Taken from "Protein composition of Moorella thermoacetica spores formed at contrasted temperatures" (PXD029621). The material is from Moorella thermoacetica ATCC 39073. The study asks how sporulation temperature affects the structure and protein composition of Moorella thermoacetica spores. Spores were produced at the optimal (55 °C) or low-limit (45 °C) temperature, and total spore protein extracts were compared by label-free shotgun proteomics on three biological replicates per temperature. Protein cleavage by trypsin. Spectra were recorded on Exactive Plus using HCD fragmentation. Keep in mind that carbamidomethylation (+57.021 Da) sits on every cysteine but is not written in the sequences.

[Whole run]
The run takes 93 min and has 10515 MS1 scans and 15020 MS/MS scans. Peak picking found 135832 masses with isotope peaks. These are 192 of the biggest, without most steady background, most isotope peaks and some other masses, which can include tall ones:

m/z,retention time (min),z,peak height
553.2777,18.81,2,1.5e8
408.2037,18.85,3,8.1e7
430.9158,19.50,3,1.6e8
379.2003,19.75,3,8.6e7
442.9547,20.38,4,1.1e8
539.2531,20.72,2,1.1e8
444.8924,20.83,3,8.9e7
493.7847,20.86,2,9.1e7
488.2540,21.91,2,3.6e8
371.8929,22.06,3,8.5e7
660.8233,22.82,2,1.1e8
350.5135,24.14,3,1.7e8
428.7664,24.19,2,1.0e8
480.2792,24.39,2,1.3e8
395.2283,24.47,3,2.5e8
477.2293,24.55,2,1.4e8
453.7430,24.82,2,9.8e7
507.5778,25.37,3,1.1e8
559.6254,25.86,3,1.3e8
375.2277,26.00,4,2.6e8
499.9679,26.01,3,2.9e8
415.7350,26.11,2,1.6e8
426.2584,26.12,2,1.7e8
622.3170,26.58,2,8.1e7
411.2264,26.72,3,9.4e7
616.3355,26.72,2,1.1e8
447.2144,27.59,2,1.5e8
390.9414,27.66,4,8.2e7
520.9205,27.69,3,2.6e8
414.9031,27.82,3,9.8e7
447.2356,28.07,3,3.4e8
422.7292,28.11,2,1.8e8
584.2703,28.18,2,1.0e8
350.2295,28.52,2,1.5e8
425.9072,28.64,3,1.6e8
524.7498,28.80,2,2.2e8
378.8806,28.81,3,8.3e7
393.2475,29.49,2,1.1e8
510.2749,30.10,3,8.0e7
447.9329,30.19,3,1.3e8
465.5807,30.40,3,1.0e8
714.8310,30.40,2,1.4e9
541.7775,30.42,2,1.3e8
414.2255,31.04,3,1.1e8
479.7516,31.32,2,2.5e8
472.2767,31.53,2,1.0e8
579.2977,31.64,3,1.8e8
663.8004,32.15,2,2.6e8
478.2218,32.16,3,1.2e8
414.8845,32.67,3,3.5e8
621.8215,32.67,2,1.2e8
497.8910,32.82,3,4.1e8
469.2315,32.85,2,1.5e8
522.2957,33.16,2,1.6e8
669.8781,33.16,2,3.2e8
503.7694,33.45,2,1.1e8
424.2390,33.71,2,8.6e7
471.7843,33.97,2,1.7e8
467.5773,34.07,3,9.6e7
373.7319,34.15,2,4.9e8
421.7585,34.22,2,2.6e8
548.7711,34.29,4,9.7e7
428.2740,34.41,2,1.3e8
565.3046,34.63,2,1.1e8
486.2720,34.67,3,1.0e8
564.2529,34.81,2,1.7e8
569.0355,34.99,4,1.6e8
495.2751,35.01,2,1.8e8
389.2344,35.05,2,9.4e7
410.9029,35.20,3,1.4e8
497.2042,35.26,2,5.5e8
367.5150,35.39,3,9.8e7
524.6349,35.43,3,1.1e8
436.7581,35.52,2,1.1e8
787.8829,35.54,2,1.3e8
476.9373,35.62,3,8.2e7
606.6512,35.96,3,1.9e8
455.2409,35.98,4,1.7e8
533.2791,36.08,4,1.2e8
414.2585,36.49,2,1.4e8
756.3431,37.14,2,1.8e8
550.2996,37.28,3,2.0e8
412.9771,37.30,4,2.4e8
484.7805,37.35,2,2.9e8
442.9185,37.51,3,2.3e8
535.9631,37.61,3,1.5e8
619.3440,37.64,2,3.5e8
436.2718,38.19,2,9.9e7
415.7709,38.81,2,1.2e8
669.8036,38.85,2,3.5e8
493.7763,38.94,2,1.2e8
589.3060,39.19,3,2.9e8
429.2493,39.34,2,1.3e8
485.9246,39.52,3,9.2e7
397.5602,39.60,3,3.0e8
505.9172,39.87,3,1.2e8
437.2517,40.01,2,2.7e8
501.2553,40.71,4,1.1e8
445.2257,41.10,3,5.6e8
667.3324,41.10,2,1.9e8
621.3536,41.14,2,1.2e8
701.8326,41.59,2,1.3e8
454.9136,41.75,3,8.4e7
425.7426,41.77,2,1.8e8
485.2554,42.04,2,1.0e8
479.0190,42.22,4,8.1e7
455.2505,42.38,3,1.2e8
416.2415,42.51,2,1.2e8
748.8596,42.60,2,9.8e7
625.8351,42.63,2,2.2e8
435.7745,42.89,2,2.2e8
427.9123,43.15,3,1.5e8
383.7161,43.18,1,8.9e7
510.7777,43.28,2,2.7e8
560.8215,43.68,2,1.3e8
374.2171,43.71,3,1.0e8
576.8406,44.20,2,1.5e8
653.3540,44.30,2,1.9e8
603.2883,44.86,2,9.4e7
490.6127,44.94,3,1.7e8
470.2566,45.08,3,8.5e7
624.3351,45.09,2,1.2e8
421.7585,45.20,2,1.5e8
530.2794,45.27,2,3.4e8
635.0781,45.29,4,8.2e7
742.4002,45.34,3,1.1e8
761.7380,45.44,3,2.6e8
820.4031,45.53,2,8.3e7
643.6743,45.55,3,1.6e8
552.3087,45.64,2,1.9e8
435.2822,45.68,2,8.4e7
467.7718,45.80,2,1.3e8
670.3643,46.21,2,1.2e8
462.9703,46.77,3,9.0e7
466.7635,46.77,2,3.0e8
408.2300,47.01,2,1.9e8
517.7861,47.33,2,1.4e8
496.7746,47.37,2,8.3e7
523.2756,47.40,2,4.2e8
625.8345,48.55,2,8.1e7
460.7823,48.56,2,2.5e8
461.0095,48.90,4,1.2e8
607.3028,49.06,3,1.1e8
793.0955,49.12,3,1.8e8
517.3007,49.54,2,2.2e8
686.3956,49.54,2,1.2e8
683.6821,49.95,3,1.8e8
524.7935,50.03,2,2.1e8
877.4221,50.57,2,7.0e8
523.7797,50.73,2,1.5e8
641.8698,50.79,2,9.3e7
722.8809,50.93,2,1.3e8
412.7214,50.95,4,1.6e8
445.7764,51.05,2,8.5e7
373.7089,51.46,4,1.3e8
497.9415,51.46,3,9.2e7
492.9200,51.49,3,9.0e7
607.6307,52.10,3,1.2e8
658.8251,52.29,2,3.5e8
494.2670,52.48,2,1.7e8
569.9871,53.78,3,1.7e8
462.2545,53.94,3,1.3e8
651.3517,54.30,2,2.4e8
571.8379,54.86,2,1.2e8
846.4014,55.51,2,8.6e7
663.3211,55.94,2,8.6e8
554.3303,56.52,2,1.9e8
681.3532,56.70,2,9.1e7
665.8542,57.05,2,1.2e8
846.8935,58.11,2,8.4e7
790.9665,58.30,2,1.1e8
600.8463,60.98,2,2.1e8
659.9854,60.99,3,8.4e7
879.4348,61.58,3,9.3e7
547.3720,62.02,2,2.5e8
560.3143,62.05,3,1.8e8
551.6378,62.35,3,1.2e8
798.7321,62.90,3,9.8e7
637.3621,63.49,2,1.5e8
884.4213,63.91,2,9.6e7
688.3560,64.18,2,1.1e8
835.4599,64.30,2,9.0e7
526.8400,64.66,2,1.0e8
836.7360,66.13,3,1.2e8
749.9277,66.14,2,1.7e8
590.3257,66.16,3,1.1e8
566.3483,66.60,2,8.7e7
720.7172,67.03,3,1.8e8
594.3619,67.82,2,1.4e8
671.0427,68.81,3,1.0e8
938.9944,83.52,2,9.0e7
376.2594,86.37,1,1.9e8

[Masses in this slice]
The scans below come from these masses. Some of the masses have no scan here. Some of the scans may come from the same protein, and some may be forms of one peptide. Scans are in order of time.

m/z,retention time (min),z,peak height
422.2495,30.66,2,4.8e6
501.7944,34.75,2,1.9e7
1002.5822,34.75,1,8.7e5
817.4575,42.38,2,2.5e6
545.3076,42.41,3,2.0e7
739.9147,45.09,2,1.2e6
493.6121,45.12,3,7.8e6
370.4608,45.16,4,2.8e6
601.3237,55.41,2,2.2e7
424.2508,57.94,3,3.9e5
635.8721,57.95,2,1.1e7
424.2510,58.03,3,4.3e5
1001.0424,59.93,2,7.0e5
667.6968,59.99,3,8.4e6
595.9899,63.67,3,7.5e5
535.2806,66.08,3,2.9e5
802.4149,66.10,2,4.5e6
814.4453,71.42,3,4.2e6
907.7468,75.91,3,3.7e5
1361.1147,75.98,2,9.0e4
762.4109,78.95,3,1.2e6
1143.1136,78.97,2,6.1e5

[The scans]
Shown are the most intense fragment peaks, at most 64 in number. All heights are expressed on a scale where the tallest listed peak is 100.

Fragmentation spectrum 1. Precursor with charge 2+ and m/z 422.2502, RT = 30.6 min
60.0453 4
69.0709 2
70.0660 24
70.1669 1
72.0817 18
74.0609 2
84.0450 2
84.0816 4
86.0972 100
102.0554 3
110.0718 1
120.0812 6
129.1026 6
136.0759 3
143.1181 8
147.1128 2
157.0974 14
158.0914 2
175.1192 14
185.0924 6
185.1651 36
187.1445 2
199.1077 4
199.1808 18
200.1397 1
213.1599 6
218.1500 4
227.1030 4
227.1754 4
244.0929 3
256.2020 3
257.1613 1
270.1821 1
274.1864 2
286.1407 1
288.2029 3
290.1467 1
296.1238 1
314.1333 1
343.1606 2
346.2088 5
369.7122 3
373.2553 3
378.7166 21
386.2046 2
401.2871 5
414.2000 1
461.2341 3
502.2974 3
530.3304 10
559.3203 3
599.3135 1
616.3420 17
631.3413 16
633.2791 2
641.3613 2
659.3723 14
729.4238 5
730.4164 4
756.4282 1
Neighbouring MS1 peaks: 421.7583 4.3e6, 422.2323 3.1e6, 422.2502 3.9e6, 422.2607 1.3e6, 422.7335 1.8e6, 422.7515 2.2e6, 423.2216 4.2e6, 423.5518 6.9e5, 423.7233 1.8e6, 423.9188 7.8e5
Annotated peaks: 72.0817 imm(V); 84.0816 imm(K-NH3); 86.0972 imm(L/I); 129.1026 y1-H2O; 147.1128 y1; 157.0974 internal VG; 185.1651 a2; 200.1397 y2-H2O; 213.1599 b2; 218.1500 y2; 244.0929 internal DGA; 270.1821 b3; 286.1407 internal GLD; 343.1606 internal GLDG; 346.2088 y4; 461.2341 y5; 631.3413 y7; 730.4164 y8
Assignment: LVGLDGAAK
ID confidence: confident
Other contenders: -
Protein: Tryptophan--tRNA ligase (trpS, Q2RH70)
Probably co-isolated: SPEELIR (2+), giving 175.1192 y1; 185.0924 b2; 288.2029 y2; 314.1333 b3; 401.2871 y3; 530.3304 y4; 659.3723 y5; 756.4282 y6

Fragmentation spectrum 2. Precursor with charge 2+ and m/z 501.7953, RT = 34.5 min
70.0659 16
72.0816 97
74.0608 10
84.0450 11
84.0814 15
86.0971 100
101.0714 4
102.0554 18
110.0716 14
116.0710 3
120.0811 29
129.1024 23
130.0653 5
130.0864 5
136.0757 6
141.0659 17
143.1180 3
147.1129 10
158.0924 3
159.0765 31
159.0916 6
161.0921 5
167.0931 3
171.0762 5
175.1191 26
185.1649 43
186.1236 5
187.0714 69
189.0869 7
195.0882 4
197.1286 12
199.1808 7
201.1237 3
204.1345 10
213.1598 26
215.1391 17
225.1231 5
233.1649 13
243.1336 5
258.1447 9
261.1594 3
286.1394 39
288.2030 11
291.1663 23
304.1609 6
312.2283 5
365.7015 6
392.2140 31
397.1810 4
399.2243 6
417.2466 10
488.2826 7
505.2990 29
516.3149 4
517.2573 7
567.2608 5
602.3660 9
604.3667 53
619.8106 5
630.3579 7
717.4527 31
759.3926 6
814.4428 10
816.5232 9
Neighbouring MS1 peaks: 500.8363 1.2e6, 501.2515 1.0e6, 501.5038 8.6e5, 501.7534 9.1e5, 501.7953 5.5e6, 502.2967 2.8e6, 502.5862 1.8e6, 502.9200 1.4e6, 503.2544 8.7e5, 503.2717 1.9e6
Annotated peaks: 72.0816 imm(V); 74.0608 imm(T); 84.0450 imm(E-H2O); 84.0814 imm(K-NH3); 86.0971 imm(L/I); 102.0554 imm(E); 129.1024 y1-H2O; 130.0864 y1-NH3; 147.1129 y1; 159.0765 a2; 161.0921 internal TS-CO; 171.0762 internal TS-H2O; 185.1649 internal VI-CO; 186.1236 y2-H2O; 187.0714 b2; 189.0869 internal TS; 197.1286 internal IT-H2O; 204.1345 y2; 213.1598 internal VI; 215.1391 internal IT; 258.1447 a3; 286.1394 b3; 291.1663 y3; 312.2283 internal VIV; 392.2140 y4; 399.2243 b4; 505.2990 y5; 604.3667 y6; 717.4527 y7; 816.5232 y8
Assignment: GEVIVITSGK
ID confidence: confident
Other contenders: -
Protein: Septum site-determining protein MinD (Moth_0542, Q2RL17)

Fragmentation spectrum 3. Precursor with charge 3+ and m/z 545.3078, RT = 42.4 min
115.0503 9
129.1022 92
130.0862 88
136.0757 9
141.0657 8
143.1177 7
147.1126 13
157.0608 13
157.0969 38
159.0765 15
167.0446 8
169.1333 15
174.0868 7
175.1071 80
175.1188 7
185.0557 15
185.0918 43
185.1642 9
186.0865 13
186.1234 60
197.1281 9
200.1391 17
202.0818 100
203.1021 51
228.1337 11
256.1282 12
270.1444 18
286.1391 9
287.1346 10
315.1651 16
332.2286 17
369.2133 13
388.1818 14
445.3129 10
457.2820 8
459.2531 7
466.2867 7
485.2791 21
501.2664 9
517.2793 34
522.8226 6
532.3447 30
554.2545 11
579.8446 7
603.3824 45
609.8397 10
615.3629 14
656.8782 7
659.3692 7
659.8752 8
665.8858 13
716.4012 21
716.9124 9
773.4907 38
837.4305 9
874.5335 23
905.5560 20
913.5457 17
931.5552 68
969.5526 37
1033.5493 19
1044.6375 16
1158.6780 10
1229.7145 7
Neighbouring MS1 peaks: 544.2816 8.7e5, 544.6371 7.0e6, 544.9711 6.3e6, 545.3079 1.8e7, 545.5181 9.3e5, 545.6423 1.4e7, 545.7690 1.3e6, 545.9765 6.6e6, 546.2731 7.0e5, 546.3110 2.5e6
Annotated peaks: 129.1022 y1-H2O; 130.0862 y1-NH3; 141.0657 internal GT-H2O; 147.1126 y1; 159.0765 internal GT; 175.1071 a2; 185.0918 b2-H2O; 186.0865 internal AN; 186.1234 internal GK; 200.1391 internal NL-CO; 203.1021 b2; 228.1337 internal NL; 286.1391 b3-H2O; 287.1346 internal TAN; 332.2286 y3; 388.1818 internal TTAN; 445.3129 y4; 522.8226 y11²⁺; 532.3447 y5; 579.8446 y12²⁺; 603.3824 y6; 615.3629 y13²⁺; 656.8782 y14-H2O²⁺; 665.8858 y14²⁺; 773.4907 y8; 874.5335 y9; 913.5457 y10-H2O; 931.5552 y10; 1044.6375 y11; 1158.6780 y12; 1229.7145 y13
Assignment: TTTTANLGTGLASLGKK
ID confidence: confident
Other contenders: -
Protein: Septum site-determining protein MinD (Moth_0542, Q2RL17)

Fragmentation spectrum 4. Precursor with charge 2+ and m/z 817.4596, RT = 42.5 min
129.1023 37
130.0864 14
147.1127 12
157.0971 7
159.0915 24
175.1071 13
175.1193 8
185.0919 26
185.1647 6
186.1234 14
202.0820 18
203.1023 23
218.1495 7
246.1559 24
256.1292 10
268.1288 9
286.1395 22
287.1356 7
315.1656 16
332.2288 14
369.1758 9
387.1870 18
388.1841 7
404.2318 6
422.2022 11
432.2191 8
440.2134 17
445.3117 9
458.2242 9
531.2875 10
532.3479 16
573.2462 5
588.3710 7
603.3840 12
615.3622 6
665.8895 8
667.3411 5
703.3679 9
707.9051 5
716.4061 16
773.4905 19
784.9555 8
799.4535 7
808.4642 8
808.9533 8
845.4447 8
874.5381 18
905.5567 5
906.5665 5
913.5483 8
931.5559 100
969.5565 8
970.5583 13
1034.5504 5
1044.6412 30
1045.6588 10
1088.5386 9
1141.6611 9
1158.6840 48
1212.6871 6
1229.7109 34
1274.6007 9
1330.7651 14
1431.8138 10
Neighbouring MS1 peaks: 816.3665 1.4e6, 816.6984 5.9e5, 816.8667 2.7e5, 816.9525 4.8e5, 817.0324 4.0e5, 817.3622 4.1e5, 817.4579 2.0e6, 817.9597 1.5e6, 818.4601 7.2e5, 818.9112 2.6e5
The same neutral mass as scan 3, in a different charge state and at about the same time. Recurring here: that scan's y8, y9, y10, y11, y12, y13, y13²⁺ and y14²⁺.
Annotated peaks: 129.1023 y1-H2O; 130.0864 y1-NH3; 147.1127 y1; 175.1071 a2; 185.0919 b2-H2O; 186.1234 internal GK; 203.1023 b2; 286.1395 b3-H2O; 287.1356 internal TAN; 332.2288 y3; 387.1870 b4-H2O; 388.1841 internal TTAN; 445.3117 y4; 458.2242 b5-H2O; 532.3479 y5; 573.2462 b6-NH3; 603.3840 y6; 615.3622 y13²⁺; 665.8895 y14²⁺; 703.3679 b7; 707.9051 y15-NH3²⁺; 716.4061 y15²⁺; 773.4905 y8; 808.4642 p-H2O²⁺; 808.9533 p-NH3²⁺; 874.5381 y9; 913.5483 y10-H2O; 931.5559 y10; 1044.6412 y11; 1141.6611 y12-NH3; 1158.6840 y12; 1212.6871 y13-NH3; 1229.7109 y13; 1330.7651 y14; 1431.8138 y15
Assignment: TTTTANLGTGLASLGKK
ID confidence: confident
Other contenders: -
Protein: Septum site-determining protein MinD (Moth_0542, Q2RL17)

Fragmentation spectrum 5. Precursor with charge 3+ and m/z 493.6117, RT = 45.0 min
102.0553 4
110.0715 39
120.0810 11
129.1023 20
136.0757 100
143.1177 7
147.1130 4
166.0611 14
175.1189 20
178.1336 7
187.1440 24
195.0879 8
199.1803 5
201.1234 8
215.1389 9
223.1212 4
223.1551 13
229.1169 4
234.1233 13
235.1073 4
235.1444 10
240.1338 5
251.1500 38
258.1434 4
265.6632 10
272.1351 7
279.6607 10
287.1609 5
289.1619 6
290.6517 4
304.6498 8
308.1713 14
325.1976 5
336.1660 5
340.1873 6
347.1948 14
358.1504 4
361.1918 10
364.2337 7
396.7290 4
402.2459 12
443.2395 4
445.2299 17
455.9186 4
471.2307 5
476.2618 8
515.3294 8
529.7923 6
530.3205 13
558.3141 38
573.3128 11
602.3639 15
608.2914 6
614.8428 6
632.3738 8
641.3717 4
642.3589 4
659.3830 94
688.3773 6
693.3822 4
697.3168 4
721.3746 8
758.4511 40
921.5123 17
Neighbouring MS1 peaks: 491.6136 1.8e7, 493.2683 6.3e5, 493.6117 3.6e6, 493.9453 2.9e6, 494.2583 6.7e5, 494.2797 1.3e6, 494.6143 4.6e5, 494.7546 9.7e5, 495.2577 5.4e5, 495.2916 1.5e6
Annotated peaks: 110.0715 imm(H); 136.0757 imm(Y); 175.1189 y1; 195.0879 internal GH; 201.1234 internal SL; 223.1551 a2; 240.1338 internal GSL-H2O; 251.1500 b2; 258.1434 internal GSL; 272.1351 y2-NH3; 279.6607 b5²⁺; 289.1619 y2; 308.1713 internal HLG; 358.1504 internal GHY; 361.1918 b6²⁺; 364.2337 b3; 402.2459 y3; 445.2299 internal HLGH; 455.9186 y12³⁺; 515.3294 y4; 529.7923 y9²⁺; 530.3205 a5; 558.3141 b5; 602.3639 y5; 614.8428 y11²⁺; 641.3717 y6-H2O; 642.3589 y6-NH3; 659.3830 y6; 693.3822 a6; 721.3746 b6; 758.4511 y7; 921.5123 y8
Assignment: LHLGHYVGSLINR
ID confidence: confident
Other contenders: -
Protein: Tryptophan--tRNA ligase (trpS, Q2RH70)

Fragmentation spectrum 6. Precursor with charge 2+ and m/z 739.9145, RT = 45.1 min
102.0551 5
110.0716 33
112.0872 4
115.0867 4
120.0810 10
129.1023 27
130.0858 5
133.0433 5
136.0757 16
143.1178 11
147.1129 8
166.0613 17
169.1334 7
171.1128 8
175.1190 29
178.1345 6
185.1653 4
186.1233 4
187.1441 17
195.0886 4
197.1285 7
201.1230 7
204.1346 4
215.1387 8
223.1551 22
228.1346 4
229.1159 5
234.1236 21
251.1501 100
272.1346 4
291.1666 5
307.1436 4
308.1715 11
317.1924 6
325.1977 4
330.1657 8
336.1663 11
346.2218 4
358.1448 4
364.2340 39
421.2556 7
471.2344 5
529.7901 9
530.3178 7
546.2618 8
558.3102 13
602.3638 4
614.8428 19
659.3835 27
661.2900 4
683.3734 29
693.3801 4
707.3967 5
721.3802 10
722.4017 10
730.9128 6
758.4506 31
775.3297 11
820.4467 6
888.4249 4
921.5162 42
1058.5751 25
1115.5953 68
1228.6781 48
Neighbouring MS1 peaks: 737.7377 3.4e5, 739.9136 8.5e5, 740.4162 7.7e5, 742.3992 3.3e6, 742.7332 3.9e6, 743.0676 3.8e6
Same neutral mass as scan 5, in a different charge state and at about the same time. Recurring here: scan 5's b6, y1, y5, y6, y7, y8, y9²⁺ and y11²⁺.
Annotated peaks: 110.0716 imm(H); 112.0872 imm(R-NH3); 136.0757 imm(Y); 143.1178 internal LG-CO; 171.1128 internal LG; 175.1190 y1; 195.0886 internal GH; 201.1230 internal SL; 223.1551 a2; 228.1346 internal IN; 251.1501 b2; 272.1346 y2-NH3; 308.1715 internal HLG; 346.2218 b3-H2O; 364.2340 b3; 421.2556 b4; 471.2344 internal LGHY; 529.7901 y9²⁺; 530.3178 a5; 558.3102 b5; 602.3638 y5; 614.8428 y11²⁺; 659.3835 y6; 683.3734 y12²⁺; 693.3801 a6; 721.3802 b6; 730.9128 p-H2O²⁺; 758.4506 y7; 820.4467 b7; 921.5162 y8; 1058.5751 y9; 1115.5953 y10; 1228.6781 y11
Assignment: LHLGHYVGSLINR
ID confidence: confident
Other contenders: -
Protein: Tryptophan--tRNA ligase (trpS, Q2RH70)

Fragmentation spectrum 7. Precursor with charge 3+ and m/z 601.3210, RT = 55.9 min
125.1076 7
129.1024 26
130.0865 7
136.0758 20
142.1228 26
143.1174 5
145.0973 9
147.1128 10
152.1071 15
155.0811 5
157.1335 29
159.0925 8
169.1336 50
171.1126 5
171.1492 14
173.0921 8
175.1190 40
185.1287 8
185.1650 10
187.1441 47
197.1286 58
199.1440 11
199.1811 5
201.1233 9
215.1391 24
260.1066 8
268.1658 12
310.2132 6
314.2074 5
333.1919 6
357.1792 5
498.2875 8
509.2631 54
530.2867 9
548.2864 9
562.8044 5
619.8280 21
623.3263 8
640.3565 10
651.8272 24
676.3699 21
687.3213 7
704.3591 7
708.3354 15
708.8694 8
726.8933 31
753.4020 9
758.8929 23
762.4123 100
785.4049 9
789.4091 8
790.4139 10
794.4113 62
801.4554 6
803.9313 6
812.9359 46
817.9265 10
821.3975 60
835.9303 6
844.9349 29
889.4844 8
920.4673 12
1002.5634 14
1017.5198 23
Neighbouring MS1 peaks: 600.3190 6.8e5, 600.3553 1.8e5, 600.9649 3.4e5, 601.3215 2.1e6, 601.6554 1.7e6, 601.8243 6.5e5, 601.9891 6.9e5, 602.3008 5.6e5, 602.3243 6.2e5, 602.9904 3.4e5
Annotated peaks: 175.1190 y1; 187.1441 a2; 197.1286 b2-H2O; 215.1391 b2; 268.1658 b3-H2O; 357.1792 internal LNE; 498.2875 y8-CH4SO²⁺; 530.2867 y8²⁺; 619.8280 y10-CH4SO²⁺; 640.3565 y5-CH4SO; 651.8272 y10²⁺; 687.3213 y5-NH3; 726.8933 y12-CH4SO²⁺; 758.8929 y12²⁺; 762.4123 y13-CH4SO²⁺; 785.4049 y13-H2O²⁺; 794.4113 y13²⁺; 812.9359 y14-CH4SO²⁺; 835.9303 y14-H2O²⁺; 844.9349 y14²⁺
Assignment: LTATLNELLEPM[Oxidation]RER
ID confidence: confident
Other contenders: -
Protein: Tryptophan--tRNA ligase (trpS, Q2RH70)
Probably co-isolated: AIPVLCGSAWK (2+), giving 147.1128 y1; 185.1287 b2; 333.1919 y2; 548.2864 y5; 821.3975 y7; 920.4673 y8; 1017.5198 y9

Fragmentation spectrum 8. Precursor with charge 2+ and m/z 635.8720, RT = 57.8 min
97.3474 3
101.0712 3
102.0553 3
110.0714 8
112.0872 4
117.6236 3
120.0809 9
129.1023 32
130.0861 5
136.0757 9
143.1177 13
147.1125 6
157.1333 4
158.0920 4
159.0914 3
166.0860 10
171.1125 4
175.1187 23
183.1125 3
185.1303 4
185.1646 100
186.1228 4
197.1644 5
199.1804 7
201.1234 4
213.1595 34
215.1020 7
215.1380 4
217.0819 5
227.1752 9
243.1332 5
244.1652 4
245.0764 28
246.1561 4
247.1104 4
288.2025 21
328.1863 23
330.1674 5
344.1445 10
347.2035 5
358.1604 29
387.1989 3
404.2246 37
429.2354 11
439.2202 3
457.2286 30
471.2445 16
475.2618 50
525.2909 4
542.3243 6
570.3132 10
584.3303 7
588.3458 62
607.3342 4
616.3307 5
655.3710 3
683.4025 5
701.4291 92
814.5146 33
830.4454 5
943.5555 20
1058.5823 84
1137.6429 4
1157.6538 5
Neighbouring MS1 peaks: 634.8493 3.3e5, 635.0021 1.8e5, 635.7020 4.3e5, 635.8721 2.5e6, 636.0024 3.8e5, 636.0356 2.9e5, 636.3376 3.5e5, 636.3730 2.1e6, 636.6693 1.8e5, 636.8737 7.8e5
Annotated peaks: 102.0553 imm(E); 112.0872 imm(R-NH3); 157.1333 internal LA-CO; 158.0920 y1-NH3; 175.1187 y1; 185.1303 internal LA; 185.1646 a2; 199.1804 internal IL-CO; 213.1595 b2; 215.1020 internal VD; 215.1380 internal EI-CO; 217.0819 internal DE-CO; 227.1752 internal IL; 243.1332 internal EI; 245.0764 internal DE; 246.1561 y2; 328.1863 b3; 344.1445 internal VDE; 347.2035 y3; 358.1604 internal DEI; 387.1989 y4-NH3; 404.2246 y4; 429.2354 a4; 439.2202 b4-H2O; 457.2286 b4; 471.2445 internal DEIL; 475.2618 y5; 570.3132 b5; 588.3458 y6; 683.4025 b6; 701.4291 y7; 814.5146 y8; 943.5555 y9; 1058.5823 y10; 1157.6538 y11
Assignment: LVDEILLAGTAR
ID confidence: confident
Other contenders: -
Protein: Tryptophan--tRNA ligase (trpS, Q2RH70)

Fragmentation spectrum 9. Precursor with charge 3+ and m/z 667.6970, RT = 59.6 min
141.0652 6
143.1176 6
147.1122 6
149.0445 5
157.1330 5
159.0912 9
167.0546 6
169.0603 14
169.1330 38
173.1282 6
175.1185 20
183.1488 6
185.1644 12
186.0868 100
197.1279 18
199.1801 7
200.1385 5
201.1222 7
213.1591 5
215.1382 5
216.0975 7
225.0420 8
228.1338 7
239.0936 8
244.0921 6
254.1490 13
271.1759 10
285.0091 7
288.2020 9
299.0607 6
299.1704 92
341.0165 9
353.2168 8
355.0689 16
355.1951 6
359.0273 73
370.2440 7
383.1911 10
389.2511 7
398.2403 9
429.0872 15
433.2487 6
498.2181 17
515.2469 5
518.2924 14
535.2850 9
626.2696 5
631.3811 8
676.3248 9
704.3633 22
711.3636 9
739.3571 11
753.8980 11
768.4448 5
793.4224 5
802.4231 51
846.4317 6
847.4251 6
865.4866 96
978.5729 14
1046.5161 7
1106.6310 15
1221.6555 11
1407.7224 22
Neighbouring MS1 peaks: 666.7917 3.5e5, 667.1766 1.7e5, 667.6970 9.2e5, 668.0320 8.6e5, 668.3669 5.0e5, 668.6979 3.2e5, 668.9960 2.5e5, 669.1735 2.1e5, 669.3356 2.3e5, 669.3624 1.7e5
Annotated peaks: 169.0603 b2-NH3; 169.1330 internal VP-CO; 175.1185 y1; 185.1644 internal LV-CO; 186.0868 b2; 197.1279 internal VP; 200.1385 internal NL-CO; 213.1591 internal LV; 215.1382 internal LT; 216.0975 internal DQ-CO; 228.1338 internal NL; 244.0921 internal DQ; 254.1490 internal PVG; 271.1759 a3; 299.1704 b3; 353.2168 internal VPVG; 370.2440 a4; 383.1911 internal PVGE; 389.2511 y3; 398.2403 b4; 433.2487 y7²⁺; 498.2181 internal PVGED; 518.2924 y4; 631.3811 y5; 704.3633 y12²⁺; 753.8980 y13²⁺; 793.4224 y14-H2O²⁺; 802.4231 y14²⁺; 865.4866 y7; 978.5729 y8; 1106.6310 y9; 1221.6555 y10; 1407.7224 y12
Assignment: ANLVPVGEDQLPHIELTR
ID confidence: confident
Other contenders: -
Protein: Tryptophan--tRNA ligase (trpS, Q2RH70)

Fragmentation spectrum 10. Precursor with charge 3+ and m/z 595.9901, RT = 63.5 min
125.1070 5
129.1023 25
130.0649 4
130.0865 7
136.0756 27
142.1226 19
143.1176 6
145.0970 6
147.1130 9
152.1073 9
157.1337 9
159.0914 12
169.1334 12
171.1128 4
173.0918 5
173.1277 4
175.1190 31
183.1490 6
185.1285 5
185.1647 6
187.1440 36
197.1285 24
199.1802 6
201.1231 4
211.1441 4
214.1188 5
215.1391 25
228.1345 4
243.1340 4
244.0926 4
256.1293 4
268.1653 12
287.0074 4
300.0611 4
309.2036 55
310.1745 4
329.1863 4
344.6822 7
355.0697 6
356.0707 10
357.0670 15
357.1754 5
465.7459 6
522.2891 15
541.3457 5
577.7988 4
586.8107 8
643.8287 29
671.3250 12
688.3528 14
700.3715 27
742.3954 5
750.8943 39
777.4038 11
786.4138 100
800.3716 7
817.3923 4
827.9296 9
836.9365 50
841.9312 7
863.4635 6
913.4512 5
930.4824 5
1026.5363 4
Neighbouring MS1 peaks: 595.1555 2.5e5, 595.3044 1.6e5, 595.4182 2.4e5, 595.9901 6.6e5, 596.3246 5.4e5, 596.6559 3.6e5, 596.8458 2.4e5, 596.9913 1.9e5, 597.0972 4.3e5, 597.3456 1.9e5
Against scan 7, the neutral mass is about 15.99 Da lighter. Shared peaks include that scan's b2 and y1. Moved by the same mass, divided by the ion's charge: scan 7's y8²⁺ to 522.2891, y10²⁺ to 643.8287, y12²⁺ to 750.8943, y13²⁺ to 786.4138, y14²⁺ to 836.9365.
Annotated peaks: 145.0970 internal TA-CO; 173.0918 internal TA; 175.1190 y1; 187.1440 a2; 197.1285 b2-H2O; 215.1391 b2; 228.1345 internal LN; 243.1340 internal EL; 244.0926 internal NE; 268.1653 b3-H2O; 344.6822 y5²⁺; 357.1754 internal LNE; 465.7459 y7²⁺; 522.2891 y8²⁺; 577.7988 y9-H2O²⁺; 586.8107 y9²⁺; 643.8287 y10²⁺; 671.3250 y5-NH3; 688.3528 y5; 700.3715 y11²⁺; 750.8943 y12²⁺; 777.4038 y13-H2O²⁺; 786.4138 y13²⁺; 800.3716 y6-NH3; 817.3923 y6; 827.9296 y14-H2O²⁺; 836.9365 y14²⁺; 913.4512 y7-NH3; 930.4824 y7; 1026.5363 y8-NH3
Assignment: LTATLNELLEPMRER
ID confidence: confident
Other contenders: -
Protein: Tryptophan--tRNA ligase (trpS, Q2RH70)

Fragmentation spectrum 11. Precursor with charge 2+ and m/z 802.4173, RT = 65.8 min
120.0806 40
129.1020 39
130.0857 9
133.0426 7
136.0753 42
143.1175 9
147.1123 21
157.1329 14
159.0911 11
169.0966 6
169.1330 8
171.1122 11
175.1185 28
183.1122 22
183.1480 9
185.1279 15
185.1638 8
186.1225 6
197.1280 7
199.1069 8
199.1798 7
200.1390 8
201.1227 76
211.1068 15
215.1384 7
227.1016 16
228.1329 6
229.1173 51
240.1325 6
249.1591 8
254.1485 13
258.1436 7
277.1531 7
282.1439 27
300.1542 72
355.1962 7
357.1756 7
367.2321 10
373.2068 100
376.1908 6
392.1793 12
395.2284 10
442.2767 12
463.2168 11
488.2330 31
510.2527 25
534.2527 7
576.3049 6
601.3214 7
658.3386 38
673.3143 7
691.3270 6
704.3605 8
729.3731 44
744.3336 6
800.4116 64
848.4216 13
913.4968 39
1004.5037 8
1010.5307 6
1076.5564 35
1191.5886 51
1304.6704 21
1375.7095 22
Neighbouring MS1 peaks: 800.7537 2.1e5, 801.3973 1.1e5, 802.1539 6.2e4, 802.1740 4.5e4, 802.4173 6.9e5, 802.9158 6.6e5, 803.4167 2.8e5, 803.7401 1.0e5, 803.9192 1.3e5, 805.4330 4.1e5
Annotated peaks: 129.1020 y1-H2O; 130.0857 y1-NH3; 136.0753 imm(Y); 143.1175 internal VA-CO; 147.1123 y1; 157.1329 internal AL-CO; 171.1122 internal VA; 185.1279 internal AL; 199.1069 internal PE-CO; 201.1227 a2; 211.1068 b2-H2O; 227.1016 internal PE; 229.1173 b2; 249.1591 internal YL-CO; 258.1436 y2-H2O; 277.1531 internal YL; 282.1439 b3-H2O; 300.1542 b3; 355.1962 y3-H2O; 357.1756 internal AGID; 373.2068 y3; 392.1793 internal LDY; 395.2284 b4-H2O; 463.2168 internal ALDY; 488.2330 y4; 510.2527 b5-H2O; 601.3214 y5; 658.3386 y6; 673.3143 b6-H2O; 691.3270 b6; 729.3731 y7; 800.4116 y8; 913.4968 y9; 1076.5564 y10; 1191.5886 y11; 1304.6704 y12; 1375.7095 y13
Assignment: EVALDYLAAGIDPEK
ID confidence: confident
Other contenders: -
Protein: Tryptophan--tRNA ligase (trpS, Q2RH70)

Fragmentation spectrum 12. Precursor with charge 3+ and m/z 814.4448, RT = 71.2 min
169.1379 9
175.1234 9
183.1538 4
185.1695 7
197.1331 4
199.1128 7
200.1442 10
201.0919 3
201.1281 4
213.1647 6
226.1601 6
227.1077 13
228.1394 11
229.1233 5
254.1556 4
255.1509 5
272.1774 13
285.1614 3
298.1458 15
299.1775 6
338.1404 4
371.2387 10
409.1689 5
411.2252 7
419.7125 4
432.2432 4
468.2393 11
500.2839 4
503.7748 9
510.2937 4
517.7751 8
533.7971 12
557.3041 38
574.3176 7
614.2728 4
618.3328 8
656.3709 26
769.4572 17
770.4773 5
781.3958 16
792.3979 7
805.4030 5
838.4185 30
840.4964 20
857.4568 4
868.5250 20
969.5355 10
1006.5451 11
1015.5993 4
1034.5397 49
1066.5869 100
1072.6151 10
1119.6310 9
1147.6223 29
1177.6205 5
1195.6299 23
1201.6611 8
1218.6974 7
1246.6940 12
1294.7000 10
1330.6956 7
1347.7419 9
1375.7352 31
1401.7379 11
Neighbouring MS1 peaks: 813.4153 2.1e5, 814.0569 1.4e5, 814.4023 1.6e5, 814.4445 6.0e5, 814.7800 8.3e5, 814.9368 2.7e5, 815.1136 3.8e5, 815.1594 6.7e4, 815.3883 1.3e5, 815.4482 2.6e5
Annotated peaks: 371.2387 y3; 411.2252 internal PEAL; 419.7125 b7²⁺; 468.2393 b8²⁺; 500.2839 y4; 510.2937 internal PEALV; 517.7751 b9²⁺; 533.7971 y10²⁺; 557.3041 y5; 574.3176 b10²⁺; 618.3328 b5; 656.3709 y6; 769.4572 y7; 781.3958 b6; 838.4185 b7; 840.4964 y8; 969.5355 y9; 1006.5451 a9; 1034.5397 b9; 1066.5869 y10; 1119.6310 a10; 1147.6223 b10; 1177.6205 y11-H2O; 1195.6299 y11; 1218.6974 a11; 1246.6940 b11; 1294.7000 y12; 1347.7419 a12; 1375.7352 b12
Assignment: RFNSLYGPVLVEPEALVGEVPR
ID confidence: confident
Other contenders: -
Protein: Tryptophan--tRNA ligase (trpS, Q2RH70)

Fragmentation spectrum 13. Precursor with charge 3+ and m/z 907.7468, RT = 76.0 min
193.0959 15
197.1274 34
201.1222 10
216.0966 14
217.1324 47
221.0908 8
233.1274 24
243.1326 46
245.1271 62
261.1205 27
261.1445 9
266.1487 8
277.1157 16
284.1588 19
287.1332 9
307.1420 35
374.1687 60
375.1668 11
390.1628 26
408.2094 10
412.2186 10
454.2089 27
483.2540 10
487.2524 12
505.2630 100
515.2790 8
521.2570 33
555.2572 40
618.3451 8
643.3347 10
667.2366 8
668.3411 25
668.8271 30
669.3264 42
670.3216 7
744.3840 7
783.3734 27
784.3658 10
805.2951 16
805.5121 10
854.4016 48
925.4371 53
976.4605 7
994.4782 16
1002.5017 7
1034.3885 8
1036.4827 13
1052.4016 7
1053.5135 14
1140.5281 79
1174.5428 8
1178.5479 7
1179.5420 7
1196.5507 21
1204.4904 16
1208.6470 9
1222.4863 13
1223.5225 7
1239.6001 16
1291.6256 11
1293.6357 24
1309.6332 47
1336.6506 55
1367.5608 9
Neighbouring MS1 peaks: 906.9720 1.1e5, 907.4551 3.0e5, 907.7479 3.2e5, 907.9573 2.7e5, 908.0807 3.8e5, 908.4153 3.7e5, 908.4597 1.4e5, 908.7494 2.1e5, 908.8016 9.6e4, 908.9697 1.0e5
Annotated peaks: 193.0959 a2; 221.0908 b2; 266.1487 internal PVS-H2O; 284.1588 internal PVS; 287.1332 internal SQA; 307.1420 y2; 412.2186 internal PVSQ; 454.2089 y3; 483.2540 internal PVSQA; 555.2572 y4; 667.2366 b6-H2O; 668.3411 y5; 668.8271 y12²⁺; 669.3264 y12²⁺ isotope; 783.3734 y6; 854.4016 y7; 925.4371 y8; 1034.3885 b9-H2O; 1036.4827 y9-NH3; 1052.4016 b9; 1140.5281 y10; 1204.4904 b11-H2O; 1239.6001 y11; 1336.6506 y12; 1367.5608 b12-H2O
Assignment: GYTDM[Oxidation]TYGFLGYPVSQAADITFCK
ID confidence: confident
Other contenders: -
Protein: Tryptophan--tRNA ligase (trpS, Q2RH70)

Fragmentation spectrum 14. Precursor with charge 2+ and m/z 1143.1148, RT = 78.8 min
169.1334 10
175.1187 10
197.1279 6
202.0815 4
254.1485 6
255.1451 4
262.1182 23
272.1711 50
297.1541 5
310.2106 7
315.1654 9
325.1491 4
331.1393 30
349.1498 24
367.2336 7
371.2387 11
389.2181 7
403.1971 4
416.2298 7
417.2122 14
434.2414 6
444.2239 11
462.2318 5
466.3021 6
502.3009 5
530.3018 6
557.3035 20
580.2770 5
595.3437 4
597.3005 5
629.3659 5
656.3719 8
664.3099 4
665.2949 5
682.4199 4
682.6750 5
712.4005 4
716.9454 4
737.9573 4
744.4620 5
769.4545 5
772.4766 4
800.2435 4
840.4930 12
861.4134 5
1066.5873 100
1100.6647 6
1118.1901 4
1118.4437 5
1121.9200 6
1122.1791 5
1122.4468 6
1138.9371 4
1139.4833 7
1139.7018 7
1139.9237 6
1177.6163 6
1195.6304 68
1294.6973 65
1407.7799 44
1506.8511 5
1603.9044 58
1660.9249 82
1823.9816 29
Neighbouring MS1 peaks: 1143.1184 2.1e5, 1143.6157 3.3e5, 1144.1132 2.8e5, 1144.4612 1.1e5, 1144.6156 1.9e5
Against scan 12, the neutral mass is about 156.10 Da lighter. Recurring here: scan 12's y3, y5, y6, y7, y8, y10, y11 and y12. Moved by the same mass: that scan's b5 to 462.2318 (b4 here).
Annotated peaks: 169.1334 internal PV-CO; 175.1187 y1; 197.1279 internal PV; 202.0815 internal NS; 254.1485 internal GPV; 255.1451 y2-NH3; 262.1182 b2; 272.1711 y2; 297.1541 internal NSL-H2O; 310.2106 internal PVL; 315.1654 internal NSL; 331.1393 b3-H2O; 349.1498 b3; 367.2336 internal GPVL; 371.2387 y3; 417.2122 internal YGPV; 434.2414 a4; 444.2239 b4-H2O; 462.2318 b4; 557.3035 y5; 656.3719 y6; 664.3099 b6-H2O; 665.2949 b6-NH3; 769.4545 y7; 840.4930 y8; 861.4134 b8-NH3; 1066.5873 y10; 1177.6163 y11-H2O; 1195.6304 y11; 1294.6973 y12; 1407.7799 y13; 1506.8511 y14; 1603.9044 y15; 1660.9249 y16; 1823.9816 y17
Assignment: FNSLYGPVLVEPEALVGEVPR
ID confidence: confident
Other contenders: -
Protein: Tryptophan--tRNA ligase (trpS, Q2RH70)

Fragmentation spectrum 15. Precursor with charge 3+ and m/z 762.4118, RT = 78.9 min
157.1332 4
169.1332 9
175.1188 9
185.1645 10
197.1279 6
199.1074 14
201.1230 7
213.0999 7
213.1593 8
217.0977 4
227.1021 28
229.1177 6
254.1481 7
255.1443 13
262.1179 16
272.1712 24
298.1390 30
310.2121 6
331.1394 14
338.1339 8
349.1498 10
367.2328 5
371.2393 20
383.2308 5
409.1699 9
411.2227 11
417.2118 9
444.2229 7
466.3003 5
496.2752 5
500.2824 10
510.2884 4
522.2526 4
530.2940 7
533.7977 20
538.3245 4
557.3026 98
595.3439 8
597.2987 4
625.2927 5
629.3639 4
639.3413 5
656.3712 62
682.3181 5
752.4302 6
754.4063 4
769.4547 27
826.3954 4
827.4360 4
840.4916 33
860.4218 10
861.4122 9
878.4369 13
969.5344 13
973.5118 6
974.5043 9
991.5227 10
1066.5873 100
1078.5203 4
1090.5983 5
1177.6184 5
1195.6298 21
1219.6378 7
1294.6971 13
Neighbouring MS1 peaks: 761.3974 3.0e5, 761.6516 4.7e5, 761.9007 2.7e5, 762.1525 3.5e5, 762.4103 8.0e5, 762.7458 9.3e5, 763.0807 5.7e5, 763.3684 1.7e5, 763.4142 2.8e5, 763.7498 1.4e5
Same neutral mass as scan 14, in a different charge state and at about the same time. Recurring here: that scan's y3, y5, y6, y7, y8, y10, y11 and y12.
Annotated peaks: 169.1332 internal PV-CO; 175.1188 y1; 185.1645 internal VL-CO; 197.1279 internal PV; 199.1074 internal EP-CO; 201.1230 internal SL; 213.1593 internal VL; 227.1021 internal EP; 229.1177 internal VE; 254.1481 internal GPV; 255.1443 y2-NH3; 262.1179 b2; 272.1712 y2; 298.1390 internal PEA; 310.2121 internal PVL; 331.1394 b3-H2O; 349.1498 b3; 367.2328 internal GPVL; 371.2393 y3; 411.2227 internal PEAL; 417.2118 internal YGPV; 444.2229 b4-H2O; 500.2824 y4; 510.2884 internal PEALV; 533.7977 y10²⁺; 538.3245 internal PVLVE; 557.3026 y5; 597.2987 a5; 625.2927 b5; 639.3413 y6-NH3; 656.3712 y6; 682.3181 b6; 752.4302 y7-NH3; 769.4547 y7; 840.4916 y8; 860.4218 b8-H2O; 861.4122 b8-NH3; 878.4369 b8; 969.5344 y9; 973.5118 b9-H2O; 974.5043 b9-NH3; 991.5227 b9; 1066.5873 y10; 1090.5983 b10; 1177.6184 y11-H2O; 1195.6298 y11; 1219.6378 b11; 1294.6971 y12
Assignment: FNSLYGPVLVEPEALVGEVPR
ID confidence: confident
Other contenders: -
Protein: Tryptophan--tRNA ligase (trpS, Q2RH70)

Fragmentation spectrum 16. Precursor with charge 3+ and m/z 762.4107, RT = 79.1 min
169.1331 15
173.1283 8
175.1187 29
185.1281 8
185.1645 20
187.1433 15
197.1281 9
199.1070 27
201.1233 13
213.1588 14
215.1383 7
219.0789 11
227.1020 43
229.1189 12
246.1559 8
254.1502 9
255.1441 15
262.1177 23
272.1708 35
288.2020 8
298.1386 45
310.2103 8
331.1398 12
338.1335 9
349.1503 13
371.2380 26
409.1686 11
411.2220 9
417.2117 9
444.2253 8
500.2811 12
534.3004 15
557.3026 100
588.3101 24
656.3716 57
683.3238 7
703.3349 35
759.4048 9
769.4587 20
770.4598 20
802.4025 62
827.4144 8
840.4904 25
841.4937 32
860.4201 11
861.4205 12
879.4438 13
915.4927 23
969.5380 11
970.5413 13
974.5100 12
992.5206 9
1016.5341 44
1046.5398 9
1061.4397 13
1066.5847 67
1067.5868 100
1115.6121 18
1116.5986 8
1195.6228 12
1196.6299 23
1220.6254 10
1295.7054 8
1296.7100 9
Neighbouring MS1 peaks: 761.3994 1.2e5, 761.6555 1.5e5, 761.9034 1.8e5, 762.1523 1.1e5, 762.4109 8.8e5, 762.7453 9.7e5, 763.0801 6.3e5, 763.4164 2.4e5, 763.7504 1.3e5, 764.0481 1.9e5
The same precursor as scan 15 and at about the same time. Shared peaks include that scan's y4, y5, y6, y7, y8, y9, y10 and y11.
Annotated peaks: 175.1187 y1; 254.1502 internal GPV; 255.1441 y2-NH3; 262.1177 b2; 272.1708 y2; 298.1386 internal PEA; 310.2103 internal PVL; 331.1398 b3-H2O; 349.1503 b3; 371.2380 y3; 411.2220 internal PEAL; 417.2117 internal YGPV; 444.2253 b4-H2O; 500.2811 y4; 557.3026 y5; 656.3716 y6; 769.4587 y7; 840.4904 y8; 860.4201 b8-H2O; 861.4205 b8-NH3; 969.5380 y9; 1066.5847 y10; 1195.6228 y11
Assignment: FNSLYGPVLVEPEALVGEVPR
ID confidence: confident
Other contenders: -
Protein: Tryptophan--tRNA ligase (trpS, Q2RH70)

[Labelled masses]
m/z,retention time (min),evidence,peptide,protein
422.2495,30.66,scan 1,LVGLDGAAK,trpS
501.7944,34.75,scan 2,GEVIVITSGK,Septum site-determining protein MinD (Q2RL17)
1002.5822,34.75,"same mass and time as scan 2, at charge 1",GEVIVITSGK,Septum site-determining protein MinD (Q2RL17)
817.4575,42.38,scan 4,TTTTANLGTGLASLGKK,Septum site-determining protein MinD (Q2RL17)
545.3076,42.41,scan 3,TTTTANLGTGLASLGKK,Septum site-determining protein MinD (Q2RL17)
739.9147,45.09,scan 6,LHLGHYVGSLINR,trpS
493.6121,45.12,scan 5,LHLGHYVGSLINR,trpS
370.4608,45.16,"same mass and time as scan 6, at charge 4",LHLGHYVGSLINR,trpS
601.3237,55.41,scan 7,LTATLNELLEPM[Oxidation]RER,trpS
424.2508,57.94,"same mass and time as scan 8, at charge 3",LVDEILLAGTAR,trpS
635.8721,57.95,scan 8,LVDEILLAGTAR,trpS
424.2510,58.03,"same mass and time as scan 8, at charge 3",LVDEILLAGTAR,trpS
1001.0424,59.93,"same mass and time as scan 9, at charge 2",ANLVPVGEDQLPHIELTR,trpS
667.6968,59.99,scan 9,ANLVPVGEDQLPHIELTR,trpS
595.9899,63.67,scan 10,LTATLNELLEPMRER,trpS
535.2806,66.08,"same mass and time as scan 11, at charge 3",EVALDYLAAGIDPEK,trpS
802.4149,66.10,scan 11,EVALDYLAAGIDPEK,trpS
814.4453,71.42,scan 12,RFNSLYGPVLVEPEALVGEVPR,trpS
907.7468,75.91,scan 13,GYTDM[Oxidation]TYGFLGYPVSQAADITFCK,trpS
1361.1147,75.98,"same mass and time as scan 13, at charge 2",GYTDM[Oxidation]TYGFLGYPVSQAADITFCK,trpS
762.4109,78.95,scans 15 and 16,FNSLYGPVLVEPEALVGEVPR,trpS
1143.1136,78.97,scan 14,FNSLYGPVLVEPEALVGEVPR,trpS

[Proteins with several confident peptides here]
- Scans 1, 5, 6, 7, 8, 9, 10, 11, 12, 13, 14, 15 and 16: 9 peptides of Tryptophan--tRNA ligase (trpS, Q2RH70). These scans cover residues 22-34, 69-83, 125-166, 171-201, 279-293 and 303-314 of its 337 residues.
- Scans 2, 3 and 4: 2 peptides of Septum site-determining protein MinD (Moth_0542, Q2RL17). These scans cover residues 2-11 and 17-33 of its 263 residues.